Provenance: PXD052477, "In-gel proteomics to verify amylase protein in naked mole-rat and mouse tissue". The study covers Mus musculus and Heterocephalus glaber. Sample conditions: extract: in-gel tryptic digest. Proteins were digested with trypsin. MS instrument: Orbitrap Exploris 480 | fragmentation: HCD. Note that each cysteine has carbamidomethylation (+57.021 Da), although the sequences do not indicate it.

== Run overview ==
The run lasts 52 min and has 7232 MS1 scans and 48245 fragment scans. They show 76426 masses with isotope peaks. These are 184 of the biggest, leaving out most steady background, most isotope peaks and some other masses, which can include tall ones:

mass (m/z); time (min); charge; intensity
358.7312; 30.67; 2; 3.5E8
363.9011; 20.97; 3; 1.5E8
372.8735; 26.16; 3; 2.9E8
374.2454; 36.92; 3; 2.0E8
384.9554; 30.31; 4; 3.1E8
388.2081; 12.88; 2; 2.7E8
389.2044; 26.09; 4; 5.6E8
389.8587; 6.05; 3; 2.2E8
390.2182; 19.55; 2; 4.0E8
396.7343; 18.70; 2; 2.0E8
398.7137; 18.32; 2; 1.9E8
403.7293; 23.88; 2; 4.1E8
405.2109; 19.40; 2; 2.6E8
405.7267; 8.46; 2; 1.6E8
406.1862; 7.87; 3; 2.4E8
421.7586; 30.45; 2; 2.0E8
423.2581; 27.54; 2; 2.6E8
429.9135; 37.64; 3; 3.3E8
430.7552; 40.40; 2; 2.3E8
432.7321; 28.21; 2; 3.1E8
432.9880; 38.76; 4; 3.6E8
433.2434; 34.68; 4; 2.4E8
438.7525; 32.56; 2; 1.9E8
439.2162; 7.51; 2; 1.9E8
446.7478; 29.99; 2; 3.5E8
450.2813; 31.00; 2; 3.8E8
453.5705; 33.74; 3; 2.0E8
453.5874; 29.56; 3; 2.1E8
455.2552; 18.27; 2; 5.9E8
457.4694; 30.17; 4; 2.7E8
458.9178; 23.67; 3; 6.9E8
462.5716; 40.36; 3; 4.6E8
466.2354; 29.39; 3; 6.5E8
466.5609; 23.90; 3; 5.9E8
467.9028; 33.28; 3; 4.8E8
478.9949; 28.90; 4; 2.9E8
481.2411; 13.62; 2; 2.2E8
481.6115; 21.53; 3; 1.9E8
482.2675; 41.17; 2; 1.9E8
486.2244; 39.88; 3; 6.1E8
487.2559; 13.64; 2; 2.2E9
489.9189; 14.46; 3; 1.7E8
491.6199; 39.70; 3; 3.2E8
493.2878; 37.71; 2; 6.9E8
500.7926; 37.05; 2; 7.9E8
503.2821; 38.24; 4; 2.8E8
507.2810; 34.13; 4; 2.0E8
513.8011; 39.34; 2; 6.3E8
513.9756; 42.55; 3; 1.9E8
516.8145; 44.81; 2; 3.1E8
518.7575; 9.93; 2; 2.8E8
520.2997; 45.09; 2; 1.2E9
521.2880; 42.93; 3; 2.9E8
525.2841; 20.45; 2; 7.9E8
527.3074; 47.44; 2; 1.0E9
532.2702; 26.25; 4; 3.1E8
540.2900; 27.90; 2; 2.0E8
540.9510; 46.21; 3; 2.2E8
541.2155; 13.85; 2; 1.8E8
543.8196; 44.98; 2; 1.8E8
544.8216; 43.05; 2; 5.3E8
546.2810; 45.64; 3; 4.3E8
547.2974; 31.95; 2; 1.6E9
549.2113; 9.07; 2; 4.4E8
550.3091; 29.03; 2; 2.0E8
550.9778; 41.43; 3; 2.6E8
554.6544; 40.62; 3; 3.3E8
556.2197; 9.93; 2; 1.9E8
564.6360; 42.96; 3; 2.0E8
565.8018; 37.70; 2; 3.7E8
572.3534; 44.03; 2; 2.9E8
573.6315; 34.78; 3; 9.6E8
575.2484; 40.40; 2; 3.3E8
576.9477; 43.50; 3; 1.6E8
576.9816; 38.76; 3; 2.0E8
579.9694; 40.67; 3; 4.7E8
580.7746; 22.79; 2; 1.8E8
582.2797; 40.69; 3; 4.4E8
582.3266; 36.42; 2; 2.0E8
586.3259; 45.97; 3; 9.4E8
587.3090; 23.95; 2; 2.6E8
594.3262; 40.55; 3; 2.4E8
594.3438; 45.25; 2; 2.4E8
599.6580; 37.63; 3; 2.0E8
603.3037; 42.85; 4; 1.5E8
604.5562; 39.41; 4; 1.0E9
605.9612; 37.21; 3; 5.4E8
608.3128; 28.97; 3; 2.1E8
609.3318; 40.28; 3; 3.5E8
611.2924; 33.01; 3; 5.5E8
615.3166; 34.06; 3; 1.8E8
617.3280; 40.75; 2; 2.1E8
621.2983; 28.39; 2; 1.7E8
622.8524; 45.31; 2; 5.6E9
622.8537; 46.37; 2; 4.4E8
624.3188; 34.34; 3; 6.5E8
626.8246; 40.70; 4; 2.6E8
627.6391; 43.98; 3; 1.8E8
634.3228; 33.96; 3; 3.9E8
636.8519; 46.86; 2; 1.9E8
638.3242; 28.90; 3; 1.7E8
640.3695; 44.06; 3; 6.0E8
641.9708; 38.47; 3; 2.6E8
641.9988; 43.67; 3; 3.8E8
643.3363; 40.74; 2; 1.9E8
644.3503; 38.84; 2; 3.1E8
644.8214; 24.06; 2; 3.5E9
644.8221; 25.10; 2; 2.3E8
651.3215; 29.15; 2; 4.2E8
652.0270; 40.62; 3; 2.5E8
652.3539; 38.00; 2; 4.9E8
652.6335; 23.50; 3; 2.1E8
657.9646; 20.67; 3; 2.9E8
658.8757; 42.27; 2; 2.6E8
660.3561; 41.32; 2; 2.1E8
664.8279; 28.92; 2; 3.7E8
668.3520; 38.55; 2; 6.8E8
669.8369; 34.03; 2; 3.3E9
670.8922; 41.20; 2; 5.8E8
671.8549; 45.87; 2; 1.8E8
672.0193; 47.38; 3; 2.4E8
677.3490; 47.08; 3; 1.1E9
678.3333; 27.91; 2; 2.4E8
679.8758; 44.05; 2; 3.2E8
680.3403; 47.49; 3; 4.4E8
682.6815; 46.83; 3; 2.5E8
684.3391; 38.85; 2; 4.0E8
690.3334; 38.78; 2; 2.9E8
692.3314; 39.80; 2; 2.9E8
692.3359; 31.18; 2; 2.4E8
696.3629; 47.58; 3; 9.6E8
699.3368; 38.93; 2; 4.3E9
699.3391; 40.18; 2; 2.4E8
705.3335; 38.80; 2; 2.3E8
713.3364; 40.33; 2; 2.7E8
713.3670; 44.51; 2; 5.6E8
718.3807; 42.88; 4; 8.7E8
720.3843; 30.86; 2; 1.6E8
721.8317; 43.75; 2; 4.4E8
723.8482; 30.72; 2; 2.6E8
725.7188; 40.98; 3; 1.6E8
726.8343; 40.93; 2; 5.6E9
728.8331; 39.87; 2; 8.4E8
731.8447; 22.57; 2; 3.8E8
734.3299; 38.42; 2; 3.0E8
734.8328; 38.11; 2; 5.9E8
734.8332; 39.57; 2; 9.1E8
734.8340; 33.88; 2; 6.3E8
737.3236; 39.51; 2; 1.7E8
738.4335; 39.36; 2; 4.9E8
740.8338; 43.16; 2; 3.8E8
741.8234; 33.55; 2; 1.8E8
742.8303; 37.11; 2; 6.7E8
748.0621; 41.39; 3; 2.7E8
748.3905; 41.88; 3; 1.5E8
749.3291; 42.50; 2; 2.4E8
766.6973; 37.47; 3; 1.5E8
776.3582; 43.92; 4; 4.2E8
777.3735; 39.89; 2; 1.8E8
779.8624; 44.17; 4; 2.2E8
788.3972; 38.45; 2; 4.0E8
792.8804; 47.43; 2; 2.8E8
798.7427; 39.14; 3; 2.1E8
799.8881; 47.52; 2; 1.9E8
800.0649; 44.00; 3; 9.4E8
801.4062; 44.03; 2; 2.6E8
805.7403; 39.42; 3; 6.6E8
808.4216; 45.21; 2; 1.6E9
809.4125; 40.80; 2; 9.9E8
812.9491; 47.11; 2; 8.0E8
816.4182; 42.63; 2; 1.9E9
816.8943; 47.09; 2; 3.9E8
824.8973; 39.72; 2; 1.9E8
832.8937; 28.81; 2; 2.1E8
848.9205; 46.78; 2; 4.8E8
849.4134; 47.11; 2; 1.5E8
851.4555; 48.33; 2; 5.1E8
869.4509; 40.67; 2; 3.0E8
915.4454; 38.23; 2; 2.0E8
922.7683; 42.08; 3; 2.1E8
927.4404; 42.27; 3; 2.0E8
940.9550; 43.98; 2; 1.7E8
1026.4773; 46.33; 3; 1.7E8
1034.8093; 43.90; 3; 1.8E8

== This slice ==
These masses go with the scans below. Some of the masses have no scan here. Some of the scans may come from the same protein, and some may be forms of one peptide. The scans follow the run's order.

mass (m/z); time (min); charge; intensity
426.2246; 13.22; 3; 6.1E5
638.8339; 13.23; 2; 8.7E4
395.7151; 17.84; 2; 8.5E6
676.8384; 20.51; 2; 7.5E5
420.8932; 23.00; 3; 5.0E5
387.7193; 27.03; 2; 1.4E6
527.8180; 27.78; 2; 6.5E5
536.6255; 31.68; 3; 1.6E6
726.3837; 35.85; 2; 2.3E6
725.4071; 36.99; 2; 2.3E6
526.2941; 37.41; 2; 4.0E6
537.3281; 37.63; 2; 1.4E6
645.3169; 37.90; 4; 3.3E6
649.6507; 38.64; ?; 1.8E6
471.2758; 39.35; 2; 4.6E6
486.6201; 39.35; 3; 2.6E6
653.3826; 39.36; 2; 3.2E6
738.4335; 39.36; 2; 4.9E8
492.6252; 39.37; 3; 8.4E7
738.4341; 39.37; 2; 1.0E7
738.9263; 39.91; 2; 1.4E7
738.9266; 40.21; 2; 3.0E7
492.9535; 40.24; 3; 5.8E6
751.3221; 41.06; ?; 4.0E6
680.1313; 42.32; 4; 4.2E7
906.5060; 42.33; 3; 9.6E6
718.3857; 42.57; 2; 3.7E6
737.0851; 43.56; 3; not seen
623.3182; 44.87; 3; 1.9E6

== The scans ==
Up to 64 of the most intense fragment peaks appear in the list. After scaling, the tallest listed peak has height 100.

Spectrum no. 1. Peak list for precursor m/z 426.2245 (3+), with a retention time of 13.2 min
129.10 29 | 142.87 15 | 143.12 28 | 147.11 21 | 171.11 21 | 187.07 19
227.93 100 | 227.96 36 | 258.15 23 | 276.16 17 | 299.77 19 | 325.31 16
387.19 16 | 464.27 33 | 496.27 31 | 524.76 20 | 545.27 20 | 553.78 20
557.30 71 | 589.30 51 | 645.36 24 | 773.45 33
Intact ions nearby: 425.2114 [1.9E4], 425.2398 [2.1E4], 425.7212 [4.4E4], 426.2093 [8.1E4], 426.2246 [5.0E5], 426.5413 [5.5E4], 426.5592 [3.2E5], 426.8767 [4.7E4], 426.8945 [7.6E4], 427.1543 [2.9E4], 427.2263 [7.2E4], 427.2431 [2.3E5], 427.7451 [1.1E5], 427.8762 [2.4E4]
Sequence: VADAM(+15.99)KQLQEK, 99%
Peak identities: y10-CH4SO(2+) 557.30, y10(2+) 589.30, y6 773.45, y8-CH4SO(2+) 464.27, y8(2+) 496.27, y1-H2O 129.10, a2 143.12, y5 645.36, a3 258.15, y1 147.11, b2 171.11, y9(2+) 553.78, y9-NH3(2+) 545.27, internal AD 187.07, y2 276.16, y3-NH3 387.19

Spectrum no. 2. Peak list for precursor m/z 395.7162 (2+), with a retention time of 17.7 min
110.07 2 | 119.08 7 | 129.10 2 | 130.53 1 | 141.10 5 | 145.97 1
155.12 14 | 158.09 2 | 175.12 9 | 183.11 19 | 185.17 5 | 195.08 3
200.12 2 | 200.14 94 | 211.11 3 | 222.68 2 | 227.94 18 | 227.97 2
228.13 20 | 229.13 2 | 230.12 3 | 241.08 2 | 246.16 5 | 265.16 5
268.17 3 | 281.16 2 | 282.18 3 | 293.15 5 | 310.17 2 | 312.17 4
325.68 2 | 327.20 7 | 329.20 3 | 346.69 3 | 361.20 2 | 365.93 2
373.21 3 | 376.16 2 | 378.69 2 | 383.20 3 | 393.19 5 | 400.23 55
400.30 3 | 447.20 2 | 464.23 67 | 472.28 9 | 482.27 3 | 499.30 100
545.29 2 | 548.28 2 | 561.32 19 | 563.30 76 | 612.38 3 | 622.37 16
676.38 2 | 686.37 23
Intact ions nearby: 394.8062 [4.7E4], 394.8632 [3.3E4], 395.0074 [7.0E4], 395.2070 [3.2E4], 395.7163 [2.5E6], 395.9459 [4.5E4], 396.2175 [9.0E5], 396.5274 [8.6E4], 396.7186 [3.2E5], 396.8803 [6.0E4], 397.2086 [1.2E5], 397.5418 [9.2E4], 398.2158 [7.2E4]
Sequence: NLVAM(+15.99)AR, 99%
Peak identities: y5-CH4SO 499.30, a2 200.14, y5 563.30, y4 464.23, y4-CH4SO 400.23, b2 228.13, y1 175.12, b3 327.20, y3 393.19, y2 246.16, y3-CH4SO 329.20, b2-NH3 211.11, y6-CH4SO 612.38, y1-NH3 158.09, y4-NH3 447.20, b3-NH3 310.17, y3-NH3 376.16, y6 676.38

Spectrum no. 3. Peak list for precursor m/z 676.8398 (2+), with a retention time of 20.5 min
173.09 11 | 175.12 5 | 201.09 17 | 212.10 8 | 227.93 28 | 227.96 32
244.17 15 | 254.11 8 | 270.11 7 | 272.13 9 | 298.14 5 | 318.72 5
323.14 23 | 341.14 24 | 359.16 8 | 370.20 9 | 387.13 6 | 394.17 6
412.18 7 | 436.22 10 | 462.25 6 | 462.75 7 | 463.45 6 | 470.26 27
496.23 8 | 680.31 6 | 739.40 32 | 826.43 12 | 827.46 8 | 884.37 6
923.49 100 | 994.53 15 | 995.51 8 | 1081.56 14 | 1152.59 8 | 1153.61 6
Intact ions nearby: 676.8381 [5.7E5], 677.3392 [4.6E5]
Sequence: EAASAPSPTAPEPK, 99%
Peak identities: y9 923.49, y7 739.40, y4 470.26, b4-H2O 341.14, b2 201.09, y10 994.53, y2 244.17, y11 1081.56, y8 826.43, a2 173.09, y7(2+) 370.20, b3 272.13, y12 1152.59, b3-H2O 254.11, b4 359.16, y9(2+) iso1 462.75, b5-H2O 412.18, y9(2+) 462.25, internal APE 298.14

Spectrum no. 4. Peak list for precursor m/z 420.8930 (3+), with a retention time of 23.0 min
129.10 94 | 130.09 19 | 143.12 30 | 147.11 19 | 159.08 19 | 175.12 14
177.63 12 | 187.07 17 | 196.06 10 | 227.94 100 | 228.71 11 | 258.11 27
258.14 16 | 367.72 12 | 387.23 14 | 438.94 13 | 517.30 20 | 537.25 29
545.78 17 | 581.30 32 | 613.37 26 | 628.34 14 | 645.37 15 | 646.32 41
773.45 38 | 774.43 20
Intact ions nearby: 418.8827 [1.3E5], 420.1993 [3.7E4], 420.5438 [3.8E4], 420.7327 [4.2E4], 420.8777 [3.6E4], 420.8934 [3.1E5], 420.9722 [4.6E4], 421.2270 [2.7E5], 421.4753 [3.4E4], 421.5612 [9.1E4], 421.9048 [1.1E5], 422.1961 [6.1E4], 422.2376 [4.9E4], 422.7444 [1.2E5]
Relative to scan 1, the neutral mass is about 15.99 Da lighter. Recurring here: that scan's y1, y5 and y6. Moved by the same mass, divided by the ion's charge: scan 1's y9(2+) to 545.78, y10(2+) to 581.30.
Sequence: VADAMKQLQEK, 99%
Peak identities: y1-H2O 129.10, y6 773.45, y10(2+) 581.30, a2 143.12, internal ADA 258.11, y4 517.30, y1-NH3 130.09, y1 147.11, y9(2+) 545.78, a3 258.14, y5 645.37, y5-NH3 628.34, y6(2+) 387.23

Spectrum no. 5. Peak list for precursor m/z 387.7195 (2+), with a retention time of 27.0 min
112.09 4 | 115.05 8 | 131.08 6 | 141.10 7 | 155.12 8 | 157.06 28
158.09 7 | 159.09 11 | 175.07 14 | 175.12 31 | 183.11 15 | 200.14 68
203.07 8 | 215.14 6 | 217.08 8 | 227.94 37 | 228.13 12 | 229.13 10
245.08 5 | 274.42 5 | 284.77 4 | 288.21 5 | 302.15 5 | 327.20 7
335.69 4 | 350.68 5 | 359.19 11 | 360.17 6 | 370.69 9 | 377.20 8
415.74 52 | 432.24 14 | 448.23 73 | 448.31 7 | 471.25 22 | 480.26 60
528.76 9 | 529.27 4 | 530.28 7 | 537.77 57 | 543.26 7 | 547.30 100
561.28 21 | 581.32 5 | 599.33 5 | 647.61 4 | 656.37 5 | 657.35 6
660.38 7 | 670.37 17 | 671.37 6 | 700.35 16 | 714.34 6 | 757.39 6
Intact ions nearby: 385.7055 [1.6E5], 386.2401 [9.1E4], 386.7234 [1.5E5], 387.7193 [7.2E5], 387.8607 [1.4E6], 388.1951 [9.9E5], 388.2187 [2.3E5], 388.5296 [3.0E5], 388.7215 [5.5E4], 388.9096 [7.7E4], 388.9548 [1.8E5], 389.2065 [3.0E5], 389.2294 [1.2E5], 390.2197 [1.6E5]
Relative to scan 2, the neutral mass is about 15.99 Da lighter. The peaks in common include that scan's b2, b3 and y1. Shifted by that mass: scan 2's y3 to 377.20, y4 to 448.23, y5 to 547.30.
Sequence: NLVAMAR, 99%
Peak identities: y5 547.30, y4 448.23, a2 200.14, y1 175.12, b2 228.13, y2-NH3 229.13, y3 377.20, y5-NH3 530.28, b3 327.20, y1-NH3 158.09, y3-NH3 360.17, internal VAM 302.15, immonium R-NH3 112.09

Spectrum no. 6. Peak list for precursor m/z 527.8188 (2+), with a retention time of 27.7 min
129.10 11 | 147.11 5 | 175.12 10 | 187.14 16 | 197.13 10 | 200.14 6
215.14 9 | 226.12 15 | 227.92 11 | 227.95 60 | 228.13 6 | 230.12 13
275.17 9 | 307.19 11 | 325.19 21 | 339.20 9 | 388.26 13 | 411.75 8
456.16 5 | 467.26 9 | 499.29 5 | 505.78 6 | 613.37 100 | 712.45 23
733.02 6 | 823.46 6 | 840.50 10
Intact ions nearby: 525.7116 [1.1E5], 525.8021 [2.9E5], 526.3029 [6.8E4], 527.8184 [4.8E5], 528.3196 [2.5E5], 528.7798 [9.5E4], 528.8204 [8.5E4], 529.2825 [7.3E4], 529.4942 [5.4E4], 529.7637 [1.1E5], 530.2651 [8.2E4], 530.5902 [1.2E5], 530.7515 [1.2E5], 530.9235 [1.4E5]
Sequence: LTQVPQIQK, 99%
Peak identities: y5 613.37, y6 712.45, b3-H2O 325.19, a2 187.14, internal PQ 226.12, internal TQ 230.12, y3 388.26, y1-H2O 129.10, y5(2+) 307.19, y7 840.50, b2-H2O 197.13, b2 215.14, y2 275.17, internal PQI 339.20, internal PQIQ 467.26, internal QV-CO 200.14, y7-NH3 823.46, internal QV 228.13, y1 147.11, y4-NH3 499.29

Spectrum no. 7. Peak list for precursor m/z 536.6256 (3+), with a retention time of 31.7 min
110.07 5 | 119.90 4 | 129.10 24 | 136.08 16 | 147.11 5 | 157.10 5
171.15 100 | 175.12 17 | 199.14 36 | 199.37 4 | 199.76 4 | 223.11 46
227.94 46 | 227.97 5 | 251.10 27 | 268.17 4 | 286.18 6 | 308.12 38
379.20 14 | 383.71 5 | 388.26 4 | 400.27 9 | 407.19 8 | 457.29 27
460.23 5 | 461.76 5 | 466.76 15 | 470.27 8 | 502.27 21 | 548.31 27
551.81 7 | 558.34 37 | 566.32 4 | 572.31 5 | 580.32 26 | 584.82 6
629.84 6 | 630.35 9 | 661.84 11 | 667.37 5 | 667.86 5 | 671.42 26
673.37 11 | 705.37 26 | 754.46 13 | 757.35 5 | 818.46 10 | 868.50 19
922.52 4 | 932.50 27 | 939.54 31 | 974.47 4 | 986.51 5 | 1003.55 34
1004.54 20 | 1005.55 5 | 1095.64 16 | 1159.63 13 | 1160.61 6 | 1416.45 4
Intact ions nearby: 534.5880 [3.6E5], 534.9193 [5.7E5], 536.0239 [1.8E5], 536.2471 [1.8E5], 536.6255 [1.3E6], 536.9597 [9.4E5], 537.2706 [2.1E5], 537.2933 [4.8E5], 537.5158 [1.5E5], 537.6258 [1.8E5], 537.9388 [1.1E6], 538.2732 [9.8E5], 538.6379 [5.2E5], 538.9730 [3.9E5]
Sequence: VVSYGVANM(+15.99)LTGPKR, 99%
Peak identities: a2 171.15, internal SY-CO 223.11, internal SYG 308.12, y5 558.34, b2 199.14, y9 1003.55, y9-CH4SO 939.54, y11-CH4SO(2+) 548.31, y8 932.50, y4 457.29, internal SY 251.10, y6 671.42, y11(2+) 580.32, y13(2+) 705.37, internal GV-CO 129.10, y9(2+) 502.27, y1 175.12, immonium Y 136.08, y11-CH4SO 1095.64, y8(2+) 466.76, y7-CH4SO 754.46, y11 1159.63, y13-CH4SO(2+) 673.37, y12(2+) 661.84, y7 818.46, y3 400.27, internal VSYG 407.19, y9-CH4SO(2+) 470.27, y10(2+) 551.81, b3 286.18, internal GV 157.10, y9-NH3 986.51, b3-H2O 268.17

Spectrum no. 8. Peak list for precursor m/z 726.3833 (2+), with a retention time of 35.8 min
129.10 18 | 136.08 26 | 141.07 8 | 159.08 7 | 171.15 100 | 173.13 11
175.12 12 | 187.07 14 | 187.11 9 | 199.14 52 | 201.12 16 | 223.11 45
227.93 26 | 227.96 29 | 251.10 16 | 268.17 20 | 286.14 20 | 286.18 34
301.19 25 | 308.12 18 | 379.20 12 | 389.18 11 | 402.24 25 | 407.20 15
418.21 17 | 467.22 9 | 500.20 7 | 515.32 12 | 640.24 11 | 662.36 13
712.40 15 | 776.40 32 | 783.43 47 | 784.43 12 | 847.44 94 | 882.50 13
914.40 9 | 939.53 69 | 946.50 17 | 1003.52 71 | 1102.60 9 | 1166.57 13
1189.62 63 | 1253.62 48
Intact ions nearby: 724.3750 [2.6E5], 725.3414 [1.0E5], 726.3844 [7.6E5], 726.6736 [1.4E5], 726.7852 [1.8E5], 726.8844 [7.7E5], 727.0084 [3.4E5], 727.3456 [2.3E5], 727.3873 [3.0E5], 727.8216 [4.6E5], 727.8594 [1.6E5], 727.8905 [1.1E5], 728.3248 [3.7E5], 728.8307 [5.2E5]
Against scan 7, the neutral mass is about 156.10 Da lighter. Shared peaks include scan 7's b2 and b3. Moved by the same mass: scan 7's y4 to 301.19 (y3 here), y5 to 402.24 (y4 here), y6 to 515.32 (y5 here), y7 to 662.36 (y6 here), y8 to 776.40 (y7 here).
Sequence: VVSYGVANM(+15.99)LTGPK, 99%
Peak identities: a2 171.15, y8 847.44, y10 1003.52, y10-CH4SO 939.53, y12-CH4SO 1189.62, b2 199.14, y12 1253.62, y8-CH4SO 783.43, internal SY-CO 223.11, b3 286.18, y7 776.40, immonium Y 136.08, y4 402.24, y3 301.19, b3-H2O 268.17, internal SYG 308.12, y1-H2O 129.10, y9 946.50, internal SY 251.10, y7-CH4SO 712.40, y9-CH4SO 882.50, y6 662.36, y5 515.32, internal VS 187.11, internal TG-H2O 141.07, internal TG 159.08

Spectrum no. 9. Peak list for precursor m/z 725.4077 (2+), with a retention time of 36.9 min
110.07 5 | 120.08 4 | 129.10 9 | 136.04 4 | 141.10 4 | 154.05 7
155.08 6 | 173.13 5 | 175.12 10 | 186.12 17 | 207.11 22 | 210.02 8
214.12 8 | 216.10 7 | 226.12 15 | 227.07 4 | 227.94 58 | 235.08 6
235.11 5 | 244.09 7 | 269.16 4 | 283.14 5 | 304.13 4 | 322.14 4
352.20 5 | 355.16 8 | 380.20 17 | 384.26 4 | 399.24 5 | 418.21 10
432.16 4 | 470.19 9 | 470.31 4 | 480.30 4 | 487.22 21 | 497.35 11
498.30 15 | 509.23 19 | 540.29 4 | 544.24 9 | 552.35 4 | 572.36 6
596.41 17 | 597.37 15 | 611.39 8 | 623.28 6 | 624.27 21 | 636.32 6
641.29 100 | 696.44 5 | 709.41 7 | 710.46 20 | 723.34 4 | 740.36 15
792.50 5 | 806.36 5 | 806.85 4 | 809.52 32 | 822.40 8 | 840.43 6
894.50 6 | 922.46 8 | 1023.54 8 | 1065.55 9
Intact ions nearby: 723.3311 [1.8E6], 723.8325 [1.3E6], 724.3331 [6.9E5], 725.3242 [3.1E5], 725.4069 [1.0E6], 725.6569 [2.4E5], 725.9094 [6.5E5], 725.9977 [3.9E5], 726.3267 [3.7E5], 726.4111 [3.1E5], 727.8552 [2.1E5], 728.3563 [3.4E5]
Sequence: NVGKVVLVPGPQEN, 99%
Peak identities: y6 641.29, b8 809.52, y4 487.22, y6-NH3 624.27, b7 710.46, internal PGPQE 509.23, a2 186.12, internal PGPQ 380.20, internal PQ 226.12, b6 597.37, b5 498.30, y7 740.36, y5 544.24, y4-NH3 470.19, internal PQE 355.16, b2 214.12, y2-H2O 244.09, y6-H2O 623.28, internal PG 155.08, internal GPQ 283.14, b4 399.24, b8-NH3 792.50, internal VGKV 384.26, b5-H2O 480.30

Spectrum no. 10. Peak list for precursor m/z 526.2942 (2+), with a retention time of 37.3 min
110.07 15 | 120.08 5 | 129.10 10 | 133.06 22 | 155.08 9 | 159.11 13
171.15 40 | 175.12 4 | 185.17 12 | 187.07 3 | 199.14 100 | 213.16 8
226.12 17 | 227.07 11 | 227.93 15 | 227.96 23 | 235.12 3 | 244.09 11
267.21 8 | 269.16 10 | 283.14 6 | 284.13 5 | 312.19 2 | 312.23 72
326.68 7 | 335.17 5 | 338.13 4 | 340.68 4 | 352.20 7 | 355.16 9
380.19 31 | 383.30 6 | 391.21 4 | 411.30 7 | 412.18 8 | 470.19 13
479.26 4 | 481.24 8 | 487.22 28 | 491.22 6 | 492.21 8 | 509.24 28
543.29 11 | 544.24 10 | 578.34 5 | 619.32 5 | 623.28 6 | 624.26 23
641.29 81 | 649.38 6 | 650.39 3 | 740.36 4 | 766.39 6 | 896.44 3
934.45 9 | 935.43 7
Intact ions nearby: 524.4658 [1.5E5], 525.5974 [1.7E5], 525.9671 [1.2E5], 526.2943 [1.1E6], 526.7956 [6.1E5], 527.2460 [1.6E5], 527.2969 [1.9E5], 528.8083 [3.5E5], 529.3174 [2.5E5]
Against scan 9, this peptide measures about 398.23 Da lighter. Recurring here: that scan's y4, y5, y6 and y7. Shifted by that mass: scan 9's b6 to 199.14 (b2 here), b7 to 312.23 (b3 here), b8 to 411.30 (b4 here).
Sequence: VVLVPGPQEN, 99%
Peak identities: b2 199.14, y6 641.29, b3 312.23, a2 171.15, internal PGPQ 380.19, y4 487.22, internal PGPQE 509.24, y6-NH3 624.26, y1 133.06, internal PQ 226.12, y4-NH3 470.19, internal VL-CO 185.17, y2-H2O 244.09, y5 544.24, internal PG 155.08, internal PQE 355.16, internal GPQE 412.18, internal VL 213.16, b4 411.30, internal GPQ 283.14, y6-H2O 623.28, a4 383.30, y7 740.36

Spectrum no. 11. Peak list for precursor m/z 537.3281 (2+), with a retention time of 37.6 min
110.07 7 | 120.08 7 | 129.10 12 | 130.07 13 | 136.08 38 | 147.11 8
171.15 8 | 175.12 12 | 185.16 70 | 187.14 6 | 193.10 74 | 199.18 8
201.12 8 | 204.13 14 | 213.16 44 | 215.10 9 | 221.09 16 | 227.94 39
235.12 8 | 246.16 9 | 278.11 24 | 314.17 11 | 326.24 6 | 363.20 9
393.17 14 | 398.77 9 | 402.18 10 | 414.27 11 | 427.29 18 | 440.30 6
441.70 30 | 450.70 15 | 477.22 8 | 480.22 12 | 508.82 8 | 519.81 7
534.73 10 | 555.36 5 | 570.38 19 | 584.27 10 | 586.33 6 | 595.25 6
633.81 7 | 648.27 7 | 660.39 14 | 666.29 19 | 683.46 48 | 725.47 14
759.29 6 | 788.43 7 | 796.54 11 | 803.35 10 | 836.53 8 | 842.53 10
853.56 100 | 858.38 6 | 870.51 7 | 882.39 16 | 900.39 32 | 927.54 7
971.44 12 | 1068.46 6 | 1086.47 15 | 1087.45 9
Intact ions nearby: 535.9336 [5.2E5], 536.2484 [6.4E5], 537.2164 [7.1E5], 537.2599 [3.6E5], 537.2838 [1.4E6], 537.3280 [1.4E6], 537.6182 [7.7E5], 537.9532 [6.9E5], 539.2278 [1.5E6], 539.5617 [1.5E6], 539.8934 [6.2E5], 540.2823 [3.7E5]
Sequence: GYGLLRPLGK, 99%
Peak identities: y8 853.56, a2 193.10, y6 683.46, immonium Y 136.08, b3 278.11, y5 570.38, y8(2+) 427.29, b2 221.09, y2 204.13, b6 660.39, y1-H2O 129.10, y4 414.27, y7 796.54, a8 842.53, y7(2+) 398.77, y1 147.11, y9(2+) 508.82, y8-NH3 836.53, b8 870.51, b9 927.54, internal GLLR 440.30

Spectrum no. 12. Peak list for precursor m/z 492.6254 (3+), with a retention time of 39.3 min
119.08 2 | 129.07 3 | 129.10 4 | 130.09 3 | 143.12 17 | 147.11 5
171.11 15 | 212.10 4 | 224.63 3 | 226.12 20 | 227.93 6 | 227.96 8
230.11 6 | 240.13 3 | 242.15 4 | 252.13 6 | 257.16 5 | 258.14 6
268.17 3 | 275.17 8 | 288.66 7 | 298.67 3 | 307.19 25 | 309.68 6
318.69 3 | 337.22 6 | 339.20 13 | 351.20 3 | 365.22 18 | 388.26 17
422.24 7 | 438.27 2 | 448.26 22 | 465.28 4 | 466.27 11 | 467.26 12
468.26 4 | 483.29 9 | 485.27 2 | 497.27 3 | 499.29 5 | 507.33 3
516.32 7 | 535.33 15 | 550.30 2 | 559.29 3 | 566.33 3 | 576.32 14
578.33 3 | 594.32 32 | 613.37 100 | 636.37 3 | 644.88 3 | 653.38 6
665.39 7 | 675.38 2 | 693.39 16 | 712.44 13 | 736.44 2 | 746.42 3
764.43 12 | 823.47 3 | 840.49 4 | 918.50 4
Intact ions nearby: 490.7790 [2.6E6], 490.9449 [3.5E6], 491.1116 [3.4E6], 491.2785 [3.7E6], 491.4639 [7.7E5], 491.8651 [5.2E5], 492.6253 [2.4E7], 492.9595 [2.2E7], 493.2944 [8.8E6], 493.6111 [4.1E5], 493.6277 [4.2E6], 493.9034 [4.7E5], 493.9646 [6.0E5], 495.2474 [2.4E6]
Relative to scan 6, this peptide measures about 421.23 Da heavier. Shared peaks include that scan's y1, y2, y3, y5, y5(2+), y6 and y7. Shifted by that mass: that scan's b2 to 636.37 (b7 here).
Sequence: VAPPGLTQVPQIQK, 99%
Peak identities: y5 613.37, internal PPGLTQ 594.32, y5(2+) 307.19, internal PQ 226.12, b4 365.22, y3 388.26, a2 143.12, b2 171.11, b6 535.33, internal PQI 339.20, y6 712.44, internal PQIQ 467.26, b8 764.43, internal PPGLT 466.27, y2 275.17, b5 422.24, y4 516.32, y12(2+) 653.38, y2-NH3 258.14, internal PPG 252.13, internal TQ 230.11, a4 337.22, y1 147.11, y4-NH3 499.29, y2-H2O 257.16, y1-H2O 129.10, internal TQ-H2O 212.10, internal QI 242.15, y7 840.49, a6 507.33, y7-NH3 823.47, y1-NH3 130.09, y5-NH3(2+) 298.67, b8-H2O 746.42, internal PGLTQ 497.27, b7 636.37, b3 268.17, internal VPQI 438.27, a8 736.44

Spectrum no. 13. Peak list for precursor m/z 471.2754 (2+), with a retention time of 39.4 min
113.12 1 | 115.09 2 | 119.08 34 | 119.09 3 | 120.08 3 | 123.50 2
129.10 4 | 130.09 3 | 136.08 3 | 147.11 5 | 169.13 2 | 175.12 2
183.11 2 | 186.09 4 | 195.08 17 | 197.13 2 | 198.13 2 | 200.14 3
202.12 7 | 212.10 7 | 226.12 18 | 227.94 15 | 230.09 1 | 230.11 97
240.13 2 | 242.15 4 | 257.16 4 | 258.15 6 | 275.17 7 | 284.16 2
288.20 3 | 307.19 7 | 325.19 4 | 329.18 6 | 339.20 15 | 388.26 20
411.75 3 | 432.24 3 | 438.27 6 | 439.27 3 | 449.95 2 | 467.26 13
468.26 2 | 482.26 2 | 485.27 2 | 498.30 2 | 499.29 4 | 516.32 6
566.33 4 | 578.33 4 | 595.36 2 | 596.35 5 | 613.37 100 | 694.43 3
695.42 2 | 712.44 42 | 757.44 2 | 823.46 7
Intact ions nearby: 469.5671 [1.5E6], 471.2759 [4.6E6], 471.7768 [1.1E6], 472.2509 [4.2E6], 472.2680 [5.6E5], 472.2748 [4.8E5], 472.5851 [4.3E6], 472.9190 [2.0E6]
Against scan 6, the neutral mass is about 113.09 Da lighter. Shared peaks include that scan's y1, y2, y3, y5, y5(2+) and y6.
Sequence: TQVPQIQK, 99%
Peak identities: y5 613.37, b2 230.11, y6 712.44, y3 388.26, internal PQ 226.12, internal PQI 339.20, internal PQIQ 467.26, y2 275.17, y5(2+) 307.19, b2-H2O 212.10, a2 202.12, b3 329.18, y2-NH3 258.15, internal VPQI 438.27, y4 516.32, y1 147.11, internal QI 242.15, y4-NH3 499.29, y1-H2O 129.10, y2-H2O 257.16, internal QVP 325.19, y1-NH3 130.09, internal PQ-CO 198.13, y4-H2O 498.30, internal VP 197.13, internal VP-CO 169.13, y6-NH3 695.42

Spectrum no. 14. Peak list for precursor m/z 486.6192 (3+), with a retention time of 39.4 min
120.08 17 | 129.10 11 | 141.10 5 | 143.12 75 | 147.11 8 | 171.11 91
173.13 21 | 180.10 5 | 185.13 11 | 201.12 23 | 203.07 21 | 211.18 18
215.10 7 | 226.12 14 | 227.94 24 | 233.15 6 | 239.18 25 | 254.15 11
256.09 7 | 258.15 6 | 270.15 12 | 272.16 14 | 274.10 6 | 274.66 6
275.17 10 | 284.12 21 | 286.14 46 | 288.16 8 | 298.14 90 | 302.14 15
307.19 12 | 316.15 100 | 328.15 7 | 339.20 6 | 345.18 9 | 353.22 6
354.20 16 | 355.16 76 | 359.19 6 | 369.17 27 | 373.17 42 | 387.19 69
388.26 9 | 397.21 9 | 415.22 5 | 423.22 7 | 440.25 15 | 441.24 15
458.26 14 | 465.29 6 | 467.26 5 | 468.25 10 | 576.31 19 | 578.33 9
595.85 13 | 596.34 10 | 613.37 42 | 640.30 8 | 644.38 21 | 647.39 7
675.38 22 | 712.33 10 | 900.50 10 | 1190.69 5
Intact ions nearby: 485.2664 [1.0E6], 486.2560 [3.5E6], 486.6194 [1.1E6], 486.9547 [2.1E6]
Sequence: VAPPGLT(-18.01)QVPQIQK, 35% or something else, 65%
Peak identities: b2 171.11, a2 143.12, y5 613.37, y12(2+) 644.38, internal PPGLT(-18.01)Q 576.31, y11(2+) 595.85, y5(2+) 307.19, y1-H2O 129.10, internal GLT(-18.01) 254.15, y5-NH3 596.34, y2 275.17, y3 388.26, internal PGLT(-18.01)QV 578.33, y1 147.11, y2-NH3 258.15, internal PQI 339.20, y11 1190.69, internal PQIQ 467.26

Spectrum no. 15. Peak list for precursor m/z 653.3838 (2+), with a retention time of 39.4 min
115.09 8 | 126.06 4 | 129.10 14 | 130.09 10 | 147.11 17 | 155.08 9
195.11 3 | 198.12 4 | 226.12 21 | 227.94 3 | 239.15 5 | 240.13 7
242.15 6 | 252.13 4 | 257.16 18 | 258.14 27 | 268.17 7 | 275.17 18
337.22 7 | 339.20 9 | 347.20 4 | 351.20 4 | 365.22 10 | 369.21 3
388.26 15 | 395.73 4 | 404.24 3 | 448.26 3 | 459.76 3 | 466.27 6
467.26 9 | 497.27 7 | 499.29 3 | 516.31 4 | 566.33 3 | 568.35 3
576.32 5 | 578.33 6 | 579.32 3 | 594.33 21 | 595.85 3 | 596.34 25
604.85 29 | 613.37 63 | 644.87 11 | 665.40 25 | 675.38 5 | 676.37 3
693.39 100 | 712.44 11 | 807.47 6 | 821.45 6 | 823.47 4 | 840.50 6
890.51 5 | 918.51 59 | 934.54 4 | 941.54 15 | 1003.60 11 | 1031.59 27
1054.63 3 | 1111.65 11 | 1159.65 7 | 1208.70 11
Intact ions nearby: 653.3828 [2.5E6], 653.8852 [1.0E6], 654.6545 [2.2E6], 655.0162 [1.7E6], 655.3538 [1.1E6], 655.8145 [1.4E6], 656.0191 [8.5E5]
Relative to scan 12, the neutral mass is about 170.10 Da lighter. The two peak together, so the shorter may have broken off the longer in the ion source. Recurring here: scan 12's y1, y2, y3, y5, y6 and y7. Shifted by that mass: that scan's b4 to 195.11 (b2 here), b5 to 252.13 (b3 here), b6 to 365.22 (b4 here), b7 to 466.27 (b5 here), b8 to 594.33 (b6 here).
Sequence: PPGLTQVPQIQK, 99%
Peak identities: b7 693.39, y5 613.37, b9 918.51, y11(2+) 604.85, y2-NH3 258.14, b10 1031.59, y5-NH3 596.34, a7 665.40, b6 594.33, internal PQ 226.12, y2 275.17, y2-H2O 257.16, y1 147.11, y8 941.54, y3 388.26, y1-H2O 129.10, precursor-NH3(2+) 644.87, y10 1111.65, a10 1003.60, y6 712.44, y11 1208.70, b4 365.22, y1-NH3 130.09, internal PQIQ 467.26, internal PQI 339.20, internal PG 155.08, a4 337.22, internal PGLTQ 497.27, internal PGL 268.17, b11 1159.65, internal QI 242.15, b5 466.27, y7 840.50, a9 890.51, b6-H2O 576.32, b7-H2O 675.38, b3 252.13, internal PQ-CO 198.12, y7-NH3 823.47, y4-NH3 499.29, internal PGLT 369.21, y9 1054.63, b5-H2O 448.26, b7-NH3 676.37, y11-H2O(2+) 595.85, a6 566.33, b2 195.11

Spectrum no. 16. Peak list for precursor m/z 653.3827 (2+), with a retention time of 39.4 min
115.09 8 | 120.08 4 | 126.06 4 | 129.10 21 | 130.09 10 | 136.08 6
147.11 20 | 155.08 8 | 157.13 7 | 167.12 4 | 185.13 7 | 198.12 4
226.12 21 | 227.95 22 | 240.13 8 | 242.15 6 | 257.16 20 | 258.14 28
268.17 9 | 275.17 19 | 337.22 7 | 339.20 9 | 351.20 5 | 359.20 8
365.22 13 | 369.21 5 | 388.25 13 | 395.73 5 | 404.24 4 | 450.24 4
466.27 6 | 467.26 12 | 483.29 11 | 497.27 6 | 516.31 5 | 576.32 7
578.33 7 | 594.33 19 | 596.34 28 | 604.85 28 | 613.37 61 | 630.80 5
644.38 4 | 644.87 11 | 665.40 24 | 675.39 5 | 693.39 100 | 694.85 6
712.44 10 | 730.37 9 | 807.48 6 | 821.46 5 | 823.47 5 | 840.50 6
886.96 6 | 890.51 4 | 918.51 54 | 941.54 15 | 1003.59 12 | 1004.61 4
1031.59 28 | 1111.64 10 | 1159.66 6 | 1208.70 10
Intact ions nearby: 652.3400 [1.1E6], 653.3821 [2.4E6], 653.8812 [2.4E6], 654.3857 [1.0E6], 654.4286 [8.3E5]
Same precursor as scan 15 and at about the same time. Recurring here: that scan's y3, y5, y6, y7, y8, y10, y11 and y11(2+).
Sequence: PPGLTQVPQIQK, 99%
Peak identities: b7 693.39, y5 613.37, b9 918.51, y2-NH3 258.14, y11(2+) 604.85, b10 1031.59, y5-NH3 596.34, a7 665.40, y1-H2O 129.10, internal PQ 226.12, y2-H2O 257.16, y1 147.11, y2 275.17, b6 594.33, y8 941.54, y3 388.25, b4 365.22, internal PQIQ 467.26, a10 1003.59, precursor-NH3(2+) 644.87, y10 1111.64, y11 1208.70, y1-NH3 130.09, y6 712.44, internal PGL 268.17, internal PQI 339.20, internal PG 155.08, a4 337.22, b6-H2O 576.32, b11 1159.66, b5 466.27, y7 840.50, internal PGLTQ 497.27, internal QI 242.15, b7-H2O 675.39, internal PGLT 369.21, y7-NH3 823.47, internal PQ-CO 198.12, a9 890.51, a2 167.12, precursor-H2O(2+) 644.38

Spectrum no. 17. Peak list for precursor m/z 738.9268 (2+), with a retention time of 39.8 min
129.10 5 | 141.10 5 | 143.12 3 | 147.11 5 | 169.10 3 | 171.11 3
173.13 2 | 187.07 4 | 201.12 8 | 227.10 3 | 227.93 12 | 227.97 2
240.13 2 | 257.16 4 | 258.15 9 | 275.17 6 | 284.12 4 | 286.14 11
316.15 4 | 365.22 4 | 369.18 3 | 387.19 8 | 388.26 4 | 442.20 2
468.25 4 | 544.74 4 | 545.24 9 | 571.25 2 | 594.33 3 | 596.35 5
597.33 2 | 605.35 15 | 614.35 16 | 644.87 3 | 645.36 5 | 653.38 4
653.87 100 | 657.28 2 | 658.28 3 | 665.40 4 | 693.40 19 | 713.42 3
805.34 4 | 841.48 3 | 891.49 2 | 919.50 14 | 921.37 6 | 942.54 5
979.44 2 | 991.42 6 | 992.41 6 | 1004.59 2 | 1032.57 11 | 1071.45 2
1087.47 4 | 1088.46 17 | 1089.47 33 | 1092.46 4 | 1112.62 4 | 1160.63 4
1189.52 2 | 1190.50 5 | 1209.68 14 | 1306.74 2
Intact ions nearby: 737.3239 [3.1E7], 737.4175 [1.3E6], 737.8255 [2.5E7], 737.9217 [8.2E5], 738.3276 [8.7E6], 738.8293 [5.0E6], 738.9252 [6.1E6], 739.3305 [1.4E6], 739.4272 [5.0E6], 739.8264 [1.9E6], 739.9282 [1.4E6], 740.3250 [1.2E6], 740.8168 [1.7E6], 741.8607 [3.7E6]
Against scan 12, the neutral mass is about 0.98 Da heavier. Shared peaks include that scan's b2, b4, y1, y2 and y3. Shifted by that mass, divided by the ion's charge: scan 12's y5 to 614.35, y6 to 713.42, y7 to 841.48, y12(2+) to 653.87.
Sequence: VAPPGLTQVPQ(+0.98)IQK, 95%
Peak identities: y12(2+) 653.87, y5 614.35, y11(2+) 605.35, y11 1209.68, y2-NH3 258.15, y2 275.17, y12-NH3(2+) 645.36, y1 147.11, y1-H2O 129.10, internal AP-CO 141.10, y2-H2O 257.16, b4 365.22, y3 388.26, internal PQ(+0.98)IQ 468.25, y6 713.42, y12-H2O(2+) 644.87, internal AP 169.10, internal PPGLTQ 594.33, b2 171.11, internal PQ(+0.98) 227.10, a2 143.12, y7 841.48, y12 1306.74

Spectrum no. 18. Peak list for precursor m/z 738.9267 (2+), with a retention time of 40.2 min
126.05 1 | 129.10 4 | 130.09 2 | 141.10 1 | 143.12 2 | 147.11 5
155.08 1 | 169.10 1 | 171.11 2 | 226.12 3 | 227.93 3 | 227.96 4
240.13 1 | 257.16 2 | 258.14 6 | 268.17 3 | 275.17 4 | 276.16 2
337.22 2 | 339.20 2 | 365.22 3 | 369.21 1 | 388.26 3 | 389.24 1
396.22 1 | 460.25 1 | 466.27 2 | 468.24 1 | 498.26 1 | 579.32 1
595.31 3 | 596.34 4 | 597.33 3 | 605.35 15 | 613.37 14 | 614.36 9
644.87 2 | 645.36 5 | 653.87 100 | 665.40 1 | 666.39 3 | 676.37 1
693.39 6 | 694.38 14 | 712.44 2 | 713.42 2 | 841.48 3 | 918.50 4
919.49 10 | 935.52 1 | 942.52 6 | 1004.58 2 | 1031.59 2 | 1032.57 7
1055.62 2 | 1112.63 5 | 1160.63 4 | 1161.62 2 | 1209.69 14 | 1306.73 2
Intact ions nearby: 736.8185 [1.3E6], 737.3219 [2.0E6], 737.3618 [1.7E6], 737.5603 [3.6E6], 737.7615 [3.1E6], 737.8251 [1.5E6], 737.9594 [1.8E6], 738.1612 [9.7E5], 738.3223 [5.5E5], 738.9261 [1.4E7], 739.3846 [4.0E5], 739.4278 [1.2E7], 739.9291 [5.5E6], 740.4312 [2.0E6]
Same precursor as scan 17 and at about the same time. A modification may sit on another residue here, which would move the fragments between the two sites. Recurring here: that scan's y1, y2, y3, y7, y11, y11(2+), y12 and y12(2+).
Sequence: VAPPGLTQ(+0.98)VPQIQK, 60% or VAPPGLTQVPQ(+0.98)IQK, 35%
Positional isomers that this scan does not fully resolve.
Peak identities (best match): y12(2+) 653.87, y11(2+) 605.35, y11 1209.69, y5 613.37, y8 942.52, y2-NH3 258.14, y10 1112.63, y1 147.11, y12-NH3(2+) 645.36, y5-NH3 596.34, y2 275.17, y1-H2O 129.10, b4 365.22, y3 388.26, internal PQ 226.12, y7 841.48, b3 268.17, internal PPGLTQ(+0.98) 595.31, internal PGLTQ(+0.98)V 597.33, y2-H2O 257.16, a2 143.12, y6 712.44, a4 337.22, y12 1306.73, internal PQI 339.20, internal PPGLT 466.27, y12-H2O(2+) 644.87, b2 171.11, y1-NH3 130.09, y9 1055.62, internal AP 169.10, internal AP-CO 141.10, internal PG 155.08, internal PGLTQ(+0.98) 498.26, internal PGLT 369.21

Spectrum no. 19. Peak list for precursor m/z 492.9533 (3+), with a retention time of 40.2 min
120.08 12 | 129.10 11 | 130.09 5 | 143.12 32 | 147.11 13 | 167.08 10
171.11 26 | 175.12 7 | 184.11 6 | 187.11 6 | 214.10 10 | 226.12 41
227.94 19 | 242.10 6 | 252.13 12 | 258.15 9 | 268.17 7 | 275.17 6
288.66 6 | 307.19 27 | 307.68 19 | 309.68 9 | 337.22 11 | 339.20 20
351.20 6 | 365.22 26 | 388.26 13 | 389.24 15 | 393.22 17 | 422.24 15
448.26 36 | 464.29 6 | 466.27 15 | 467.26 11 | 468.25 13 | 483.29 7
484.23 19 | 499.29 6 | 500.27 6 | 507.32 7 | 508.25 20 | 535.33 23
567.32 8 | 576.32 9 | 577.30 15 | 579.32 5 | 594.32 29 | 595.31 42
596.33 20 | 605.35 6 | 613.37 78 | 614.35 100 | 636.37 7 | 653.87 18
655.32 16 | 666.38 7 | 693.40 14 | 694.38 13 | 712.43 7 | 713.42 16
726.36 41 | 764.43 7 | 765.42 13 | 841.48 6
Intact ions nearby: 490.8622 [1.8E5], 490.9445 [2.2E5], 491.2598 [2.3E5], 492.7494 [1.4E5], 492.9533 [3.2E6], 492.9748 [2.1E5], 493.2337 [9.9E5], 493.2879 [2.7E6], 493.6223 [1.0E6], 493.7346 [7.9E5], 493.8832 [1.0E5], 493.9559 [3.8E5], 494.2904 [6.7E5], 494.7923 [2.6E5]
Same neutral mass as scan 17, in a different charge state and at about the same time. Recurring here: scan 17's y1, y2, y3, y5, y6, y7, y11(2+) and y12(2+).
Sequence: VAPPGLTQVPQ(+0.98)IQK, 55% or VAPPGLTQVPQIQ(+0.98)K, 35% or VAPPGLTQ(+0.98)VPQIQK, 5%
Positional isomers that this scan does not fully resolve.
Peak identities (best match): y5 614.35, a2 143.12, internal PPGLTQ 594.32, b2 171.11, b4 365.22, b6 535.33, y5(2+) 307.68, y12(2+) 653.87, y6 713.42, internal PPGLT 466.27, b5 422.24, y3 388.26, y1 147.11, internal PQ(+0.98)IQ 468.25, internal PPG 252.13, a4 337.22, y1-H2O 129.10, y2-NH3 258.15, b8 764.43, b3 268.17, b7 636.37, y11(2+) 605.35, y2 275.17, y7 841.48, y4-H2O 499.29, y4-NH3 500.27, y1-NH3 130.09

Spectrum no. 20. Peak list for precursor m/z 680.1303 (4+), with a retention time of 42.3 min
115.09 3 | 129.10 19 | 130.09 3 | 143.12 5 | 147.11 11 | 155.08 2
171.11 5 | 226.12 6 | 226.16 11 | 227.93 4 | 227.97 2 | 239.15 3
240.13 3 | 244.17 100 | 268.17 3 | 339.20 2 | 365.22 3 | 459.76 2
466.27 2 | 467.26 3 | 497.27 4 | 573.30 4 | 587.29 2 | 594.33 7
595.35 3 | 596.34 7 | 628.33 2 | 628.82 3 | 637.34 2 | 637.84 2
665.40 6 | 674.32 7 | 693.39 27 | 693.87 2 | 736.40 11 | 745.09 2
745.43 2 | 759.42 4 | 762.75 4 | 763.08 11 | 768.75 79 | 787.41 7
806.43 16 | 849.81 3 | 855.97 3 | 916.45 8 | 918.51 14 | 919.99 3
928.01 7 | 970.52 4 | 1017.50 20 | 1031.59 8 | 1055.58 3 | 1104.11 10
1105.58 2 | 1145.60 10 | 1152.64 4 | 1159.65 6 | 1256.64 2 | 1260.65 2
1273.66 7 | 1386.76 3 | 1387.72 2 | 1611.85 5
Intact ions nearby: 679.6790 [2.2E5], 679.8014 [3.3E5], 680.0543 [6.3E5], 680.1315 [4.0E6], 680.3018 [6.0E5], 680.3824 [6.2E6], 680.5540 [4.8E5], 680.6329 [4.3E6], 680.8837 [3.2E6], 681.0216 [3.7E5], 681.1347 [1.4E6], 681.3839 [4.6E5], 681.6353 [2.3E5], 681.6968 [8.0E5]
Compared with scan 12, this peptide measures about 1241.64 Da heavier. Shared peaks include scan 12's b2, b3, b4 and y1. Moved by the same mass, divided by the ion's charge: scan 12's y5(2+) to 928.01 (y16(2+) here).
Sequence: VAPPGLTQVPQIQKTEISFRPADPK, 90%
Peak identities: y2 244.17, y1-H2O 129.10, y1 147.11, y2-H2O 226.16, internal PGLTQV 596.34, internal PPGLTQ 594.33, y16(2+) 928.01, a2 143.12, b2 171.11, internal PGLTQ 497.27, y1-NH3 130.09, b4 365.22, internal PQIQ 467.26, b3 268.17, y23(3+) 849.81, y11 1260.65, internal PQI 339.20, internal PPGLT 466.27

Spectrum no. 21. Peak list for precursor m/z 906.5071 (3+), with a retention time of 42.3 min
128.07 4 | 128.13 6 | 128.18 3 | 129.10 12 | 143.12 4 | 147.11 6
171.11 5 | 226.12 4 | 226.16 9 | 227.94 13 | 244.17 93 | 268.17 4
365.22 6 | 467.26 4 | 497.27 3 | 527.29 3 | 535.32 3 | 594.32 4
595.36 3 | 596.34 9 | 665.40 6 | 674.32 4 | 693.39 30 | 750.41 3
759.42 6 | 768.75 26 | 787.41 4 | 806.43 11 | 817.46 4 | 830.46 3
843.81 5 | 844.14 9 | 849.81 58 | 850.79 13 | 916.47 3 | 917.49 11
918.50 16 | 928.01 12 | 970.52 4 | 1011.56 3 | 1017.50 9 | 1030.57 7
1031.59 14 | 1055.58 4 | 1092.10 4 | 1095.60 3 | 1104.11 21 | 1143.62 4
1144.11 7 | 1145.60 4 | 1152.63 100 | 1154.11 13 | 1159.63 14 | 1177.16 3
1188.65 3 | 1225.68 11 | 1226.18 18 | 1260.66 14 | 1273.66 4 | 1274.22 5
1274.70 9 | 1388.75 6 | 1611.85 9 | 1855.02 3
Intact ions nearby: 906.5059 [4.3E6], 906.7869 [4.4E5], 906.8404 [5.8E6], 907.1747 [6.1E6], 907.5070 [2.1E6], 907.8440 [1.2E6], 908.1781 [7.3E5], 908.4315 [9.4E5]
The same neutral mass as scan 20, at another charge and at about the same time. Recurring here: that scan's b2, b3, b4, y1, y2, y11, y16(2+) and y23(3+).
Sequence: VAPPGLTQVPQIQKTEISFRPADPK, 99%
Peak identities: y2 244.17, y23(3+) 849.81, y22(2+) iso1 1226.18, y11 1260.66, y16(2+) 928.01, y1-H2O 129.10, y22(2+) 1225.68, y8 917.49, y2-H2O 226.16, internal PGLTQV 596.34, y9 1030.57, y1 147.11, b4 365.22, y12 1388.75, b2 171.11, y23(2+) 1274.22, internal PPGLTQ 594.32, y19(2+) 1092.10, b3 268.17, internal PQIQ 467.26, a2 143.12, y22(3+) 817.46, y21(2+) 1177.16, internal PGLTQ 497.27, internal PQIQK 595.36, y5 527.29, y16 1855.02, y7 830.46, b6 535.32

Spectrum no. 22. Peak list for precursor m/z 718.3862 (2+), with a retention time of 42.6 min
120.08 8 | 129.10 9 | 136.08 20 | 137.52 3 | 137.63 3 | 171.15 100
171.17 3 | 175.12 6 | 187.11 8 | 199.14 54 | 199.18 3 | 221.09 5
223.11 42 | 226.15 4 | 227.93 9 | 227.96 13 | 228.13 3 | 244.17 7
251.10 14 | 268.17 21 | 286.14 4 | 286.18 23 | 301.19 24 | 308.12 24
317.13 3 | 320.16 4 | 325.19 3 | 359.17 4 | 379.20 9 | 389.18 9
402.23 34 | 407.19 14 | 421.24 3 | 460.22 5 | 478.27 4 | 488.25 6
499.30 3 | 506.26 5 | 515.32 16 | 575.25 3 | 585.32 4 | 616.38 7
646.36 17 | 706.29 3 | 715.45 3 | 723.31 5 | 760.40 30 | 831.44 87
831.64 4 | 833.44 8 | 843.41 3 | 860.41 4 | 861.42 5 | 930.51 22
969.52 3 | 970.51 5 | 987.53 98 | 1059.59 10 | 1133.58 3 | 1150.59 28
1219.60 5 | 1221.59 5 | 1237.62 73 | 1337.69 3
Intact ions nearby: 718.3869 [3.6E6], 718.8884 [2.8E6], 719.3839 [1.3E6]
Against scan 8, the neutral mass is about 15.99 Da lighter. Shared peaks include scan 8's b2, b3, y3, y4 and y5. Moved by the same mass: that scan's y6 to 646.36, y7 to 760.40, y8 to 831.44, y9 to 930.51, y10 to 987.53.
Sequence: VVSYGVANMLTGPK, 99%
Peak identities: a2 171.15, y10 987.53, y8 831.44, y12 1237.62, b2 199.14, internal SY-CO 223.11, y4 402.23, y7 760.40, y11 1150.59, y3 301.19, internal SYG 308.12, b3 286.18, y9 930.51, b3-H2O 268.17, immonium Y 136.08, y6 646.36, y5 515.32, internal VSYG 407.19, internal SY 251.10, y1-H2O 129.10, internal VS 187.11, y2 244.17, b5-H2O 488.25, y12-H2O 1219.60, internal YG 221.09, b5 506.26, y10-NH3 970.51, a5 478.27, y2-H2O 226.15, internal YGV 320.16, y10-H2O 969.52, internal ANM 317.13, internal GVA 228.13

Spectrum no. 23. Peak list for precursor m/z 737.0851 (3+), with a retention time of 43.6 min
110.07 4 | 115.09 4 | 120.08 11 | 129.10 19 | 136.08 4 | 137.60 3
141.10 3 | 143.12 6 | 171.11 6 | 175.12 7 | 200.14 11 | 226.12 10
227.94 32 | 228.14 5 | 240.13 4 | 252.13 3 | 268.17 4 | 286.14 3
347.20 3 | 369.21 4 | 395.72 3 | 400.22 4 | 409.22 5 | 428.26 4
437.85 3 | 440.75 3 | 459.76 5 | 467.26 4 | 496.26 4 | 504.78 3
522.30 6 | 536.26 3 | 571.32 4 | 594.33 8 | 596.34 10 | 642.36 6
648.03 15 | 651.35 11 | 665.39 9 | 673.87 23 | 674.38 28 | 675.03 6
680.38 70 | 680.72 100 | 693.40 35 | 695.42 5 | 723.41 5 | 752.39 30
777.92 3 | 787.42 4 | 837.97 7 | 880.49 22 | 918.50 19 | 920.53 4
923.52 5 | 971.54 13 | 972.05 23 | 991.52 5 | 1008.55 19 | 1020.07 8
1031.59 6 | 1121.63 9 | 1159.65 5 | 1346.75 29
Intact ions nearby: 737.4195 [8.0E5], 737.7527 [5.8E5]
Compared with scan 20, the neutral mass is about 508.26 Da lighter. Recurring here: scan 20's b2 and b3. Moved by the same mass, divided by the ion's charge: that scan's y11 to 752.39 (y6 here), y16(2+) to 673.87 (y11(2+) here), y23(3+) to 680.38 (y18(3+) here).
Sequence: VAPPGLTQVPQIQKTEISFR, 99%
Peak identities: y18(3+) iso1 680.72, y18(3+) 680.38, y6 752.39, y11 1346.75, y11(2+) iso1 674.38, y17(2+) iso1 972.05, y11(2+) 673.87, y7 880.49, y8 1008.55, y17(3+) 648.03, y17(2+) 971.54, y5 651.35, immonium F 120.08, internal PGLTQV 596.34, y9 1121.63, y18(2+) 1020.07, internal PPGLTQ 594.33, y1 175.12, y14(2+) 837.97, y4 522.30, b2 171.11, a2 143.12, y12(2+) 723.41, y8-NH3 991.52, y3 409.22, internal PQIQ 467.26, b3 268.17, internal PGLT 369.21, y13(2+) 787.42, y8-NH3(2+) 496.26, internal PPG 252.13, y7(2+) 440.75, y8(2+) 504.78

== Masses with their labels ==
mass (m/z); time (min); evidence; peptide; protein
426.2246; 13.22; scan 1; VADAM(+15.99)KQLQEK; Vat1
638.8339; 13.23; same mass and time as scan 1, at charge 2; VADAM(+15.99)KQLQEK; Vat1
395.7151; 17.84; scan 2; NLVAM(+15.99)AR; Vat1
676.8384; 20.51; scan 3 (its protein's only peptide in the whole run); EAASAPSPTAPEPK; Tub (rests on one peptide)
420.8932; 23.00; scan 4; VADAMKQLQEK; Vat1
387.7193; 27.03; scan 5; NLVAMAR; Vat1
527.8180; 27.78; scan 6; LTQVPQIQK; Sodium/potassium-transporting ATPase subunit beta (G5CB51)
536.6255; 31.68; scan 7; VVSYGVANM(+15.99)LTGPKR; Vat1
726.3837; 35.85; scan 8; VVSYGVANM(+15.99)LTGPK; Vat1
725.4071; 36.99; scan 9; NVGKVVLVPGPQEN; Vat1
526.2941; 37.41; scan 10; VVLVPGPQEN; Vat1
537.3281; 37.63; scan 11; GYGLLRPLGK; Vat1
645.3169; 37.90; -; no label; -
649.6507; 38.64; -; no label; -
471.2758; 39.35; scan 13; TQVPQIQK; Sodium/potassium-transporting ATPase subunit beta (G5CB51)
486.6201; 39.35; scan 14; VAPPGLT(-18.01)QVPQIQK (only a guess); Sodium/potassium-transporting ATPase subunit beta (G5CB51), if the peptide is right
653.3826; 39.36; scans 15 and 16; PPGLTQVPQIQK; Sodium/potassium-transporting ATPase subunit beta (G5CB51)
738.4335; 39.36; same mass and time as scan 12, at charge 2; VAPPGLTQVPQIQK; Sodium/potassium-transporting ATPase subunit beta (G5CB51)
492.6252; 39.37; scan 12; VAPPGLTQVPQIQK; Sodium/potassium-transporting ATPase subunit beta (G5CB51)
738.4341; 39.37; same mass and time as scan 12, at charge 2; VAPPGLTQVPQIQK; Sodium/potassium-transporting ATPase subunit beta (G5CB51)
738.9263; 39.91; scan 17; VAPPGLTQVPQ(+0.98)IQK; Sodium/potassium-transporting ATPase subunit beta (G5CB51)
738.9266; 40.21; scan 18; VAPPGLTQ(+0.98)VPQIQK (site uncertain); Sodium/potassium-transporting ATPase subunit beta (G5CB51)
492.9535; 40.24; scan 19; VAPPGLTQVPQ(+0.98)IQK (site uncertain); Sodium/potassium-transporting ATPase subunit beta (G5CB51)
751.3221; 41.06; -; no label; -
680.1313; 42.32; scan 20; VAPPGLTQVPQIQKTEISFRPADPK; Sodium/potassium-transporting ATPase subunit beta (G5CB51)
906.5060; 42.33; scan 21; VAPPGLTQVPQIQKTEISFRPADPK; Sodium/potassium-transporting ATPase subunit beta (G5CB51)
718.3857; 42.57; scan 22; VVSYGVANMLTGPK; Vat1
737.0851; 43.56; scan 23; VAPPGLTQVPQIQKTEISFR; Sodium/potassium-transporting ATPase subunit beta (G5CB51)
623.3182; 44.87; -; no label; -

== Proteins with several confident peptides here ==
- Scans 1, 2, 4, 5, 7, 8, 9, 10, 11 and 22: 7 peptides of Synaptic vesicle membrane protein VAT-1 homolog (Vat1, A0AAX6RFJ1, Heterocephalus glaber). These scans cover residues 268-299, 363-373 and 375-388 of its 388 residues.
- Scans 6, 12, 13, 15, 16, 17, 18, 19, 20, 21 and 23: 6 peptides of Sodium/potassium-transporting ATPase subunit beta (GW7_09541, G5CB51, Heterocephalus glaber). These scans cover residues 72-96 of its 309 residues. Scan 14 may belong here too.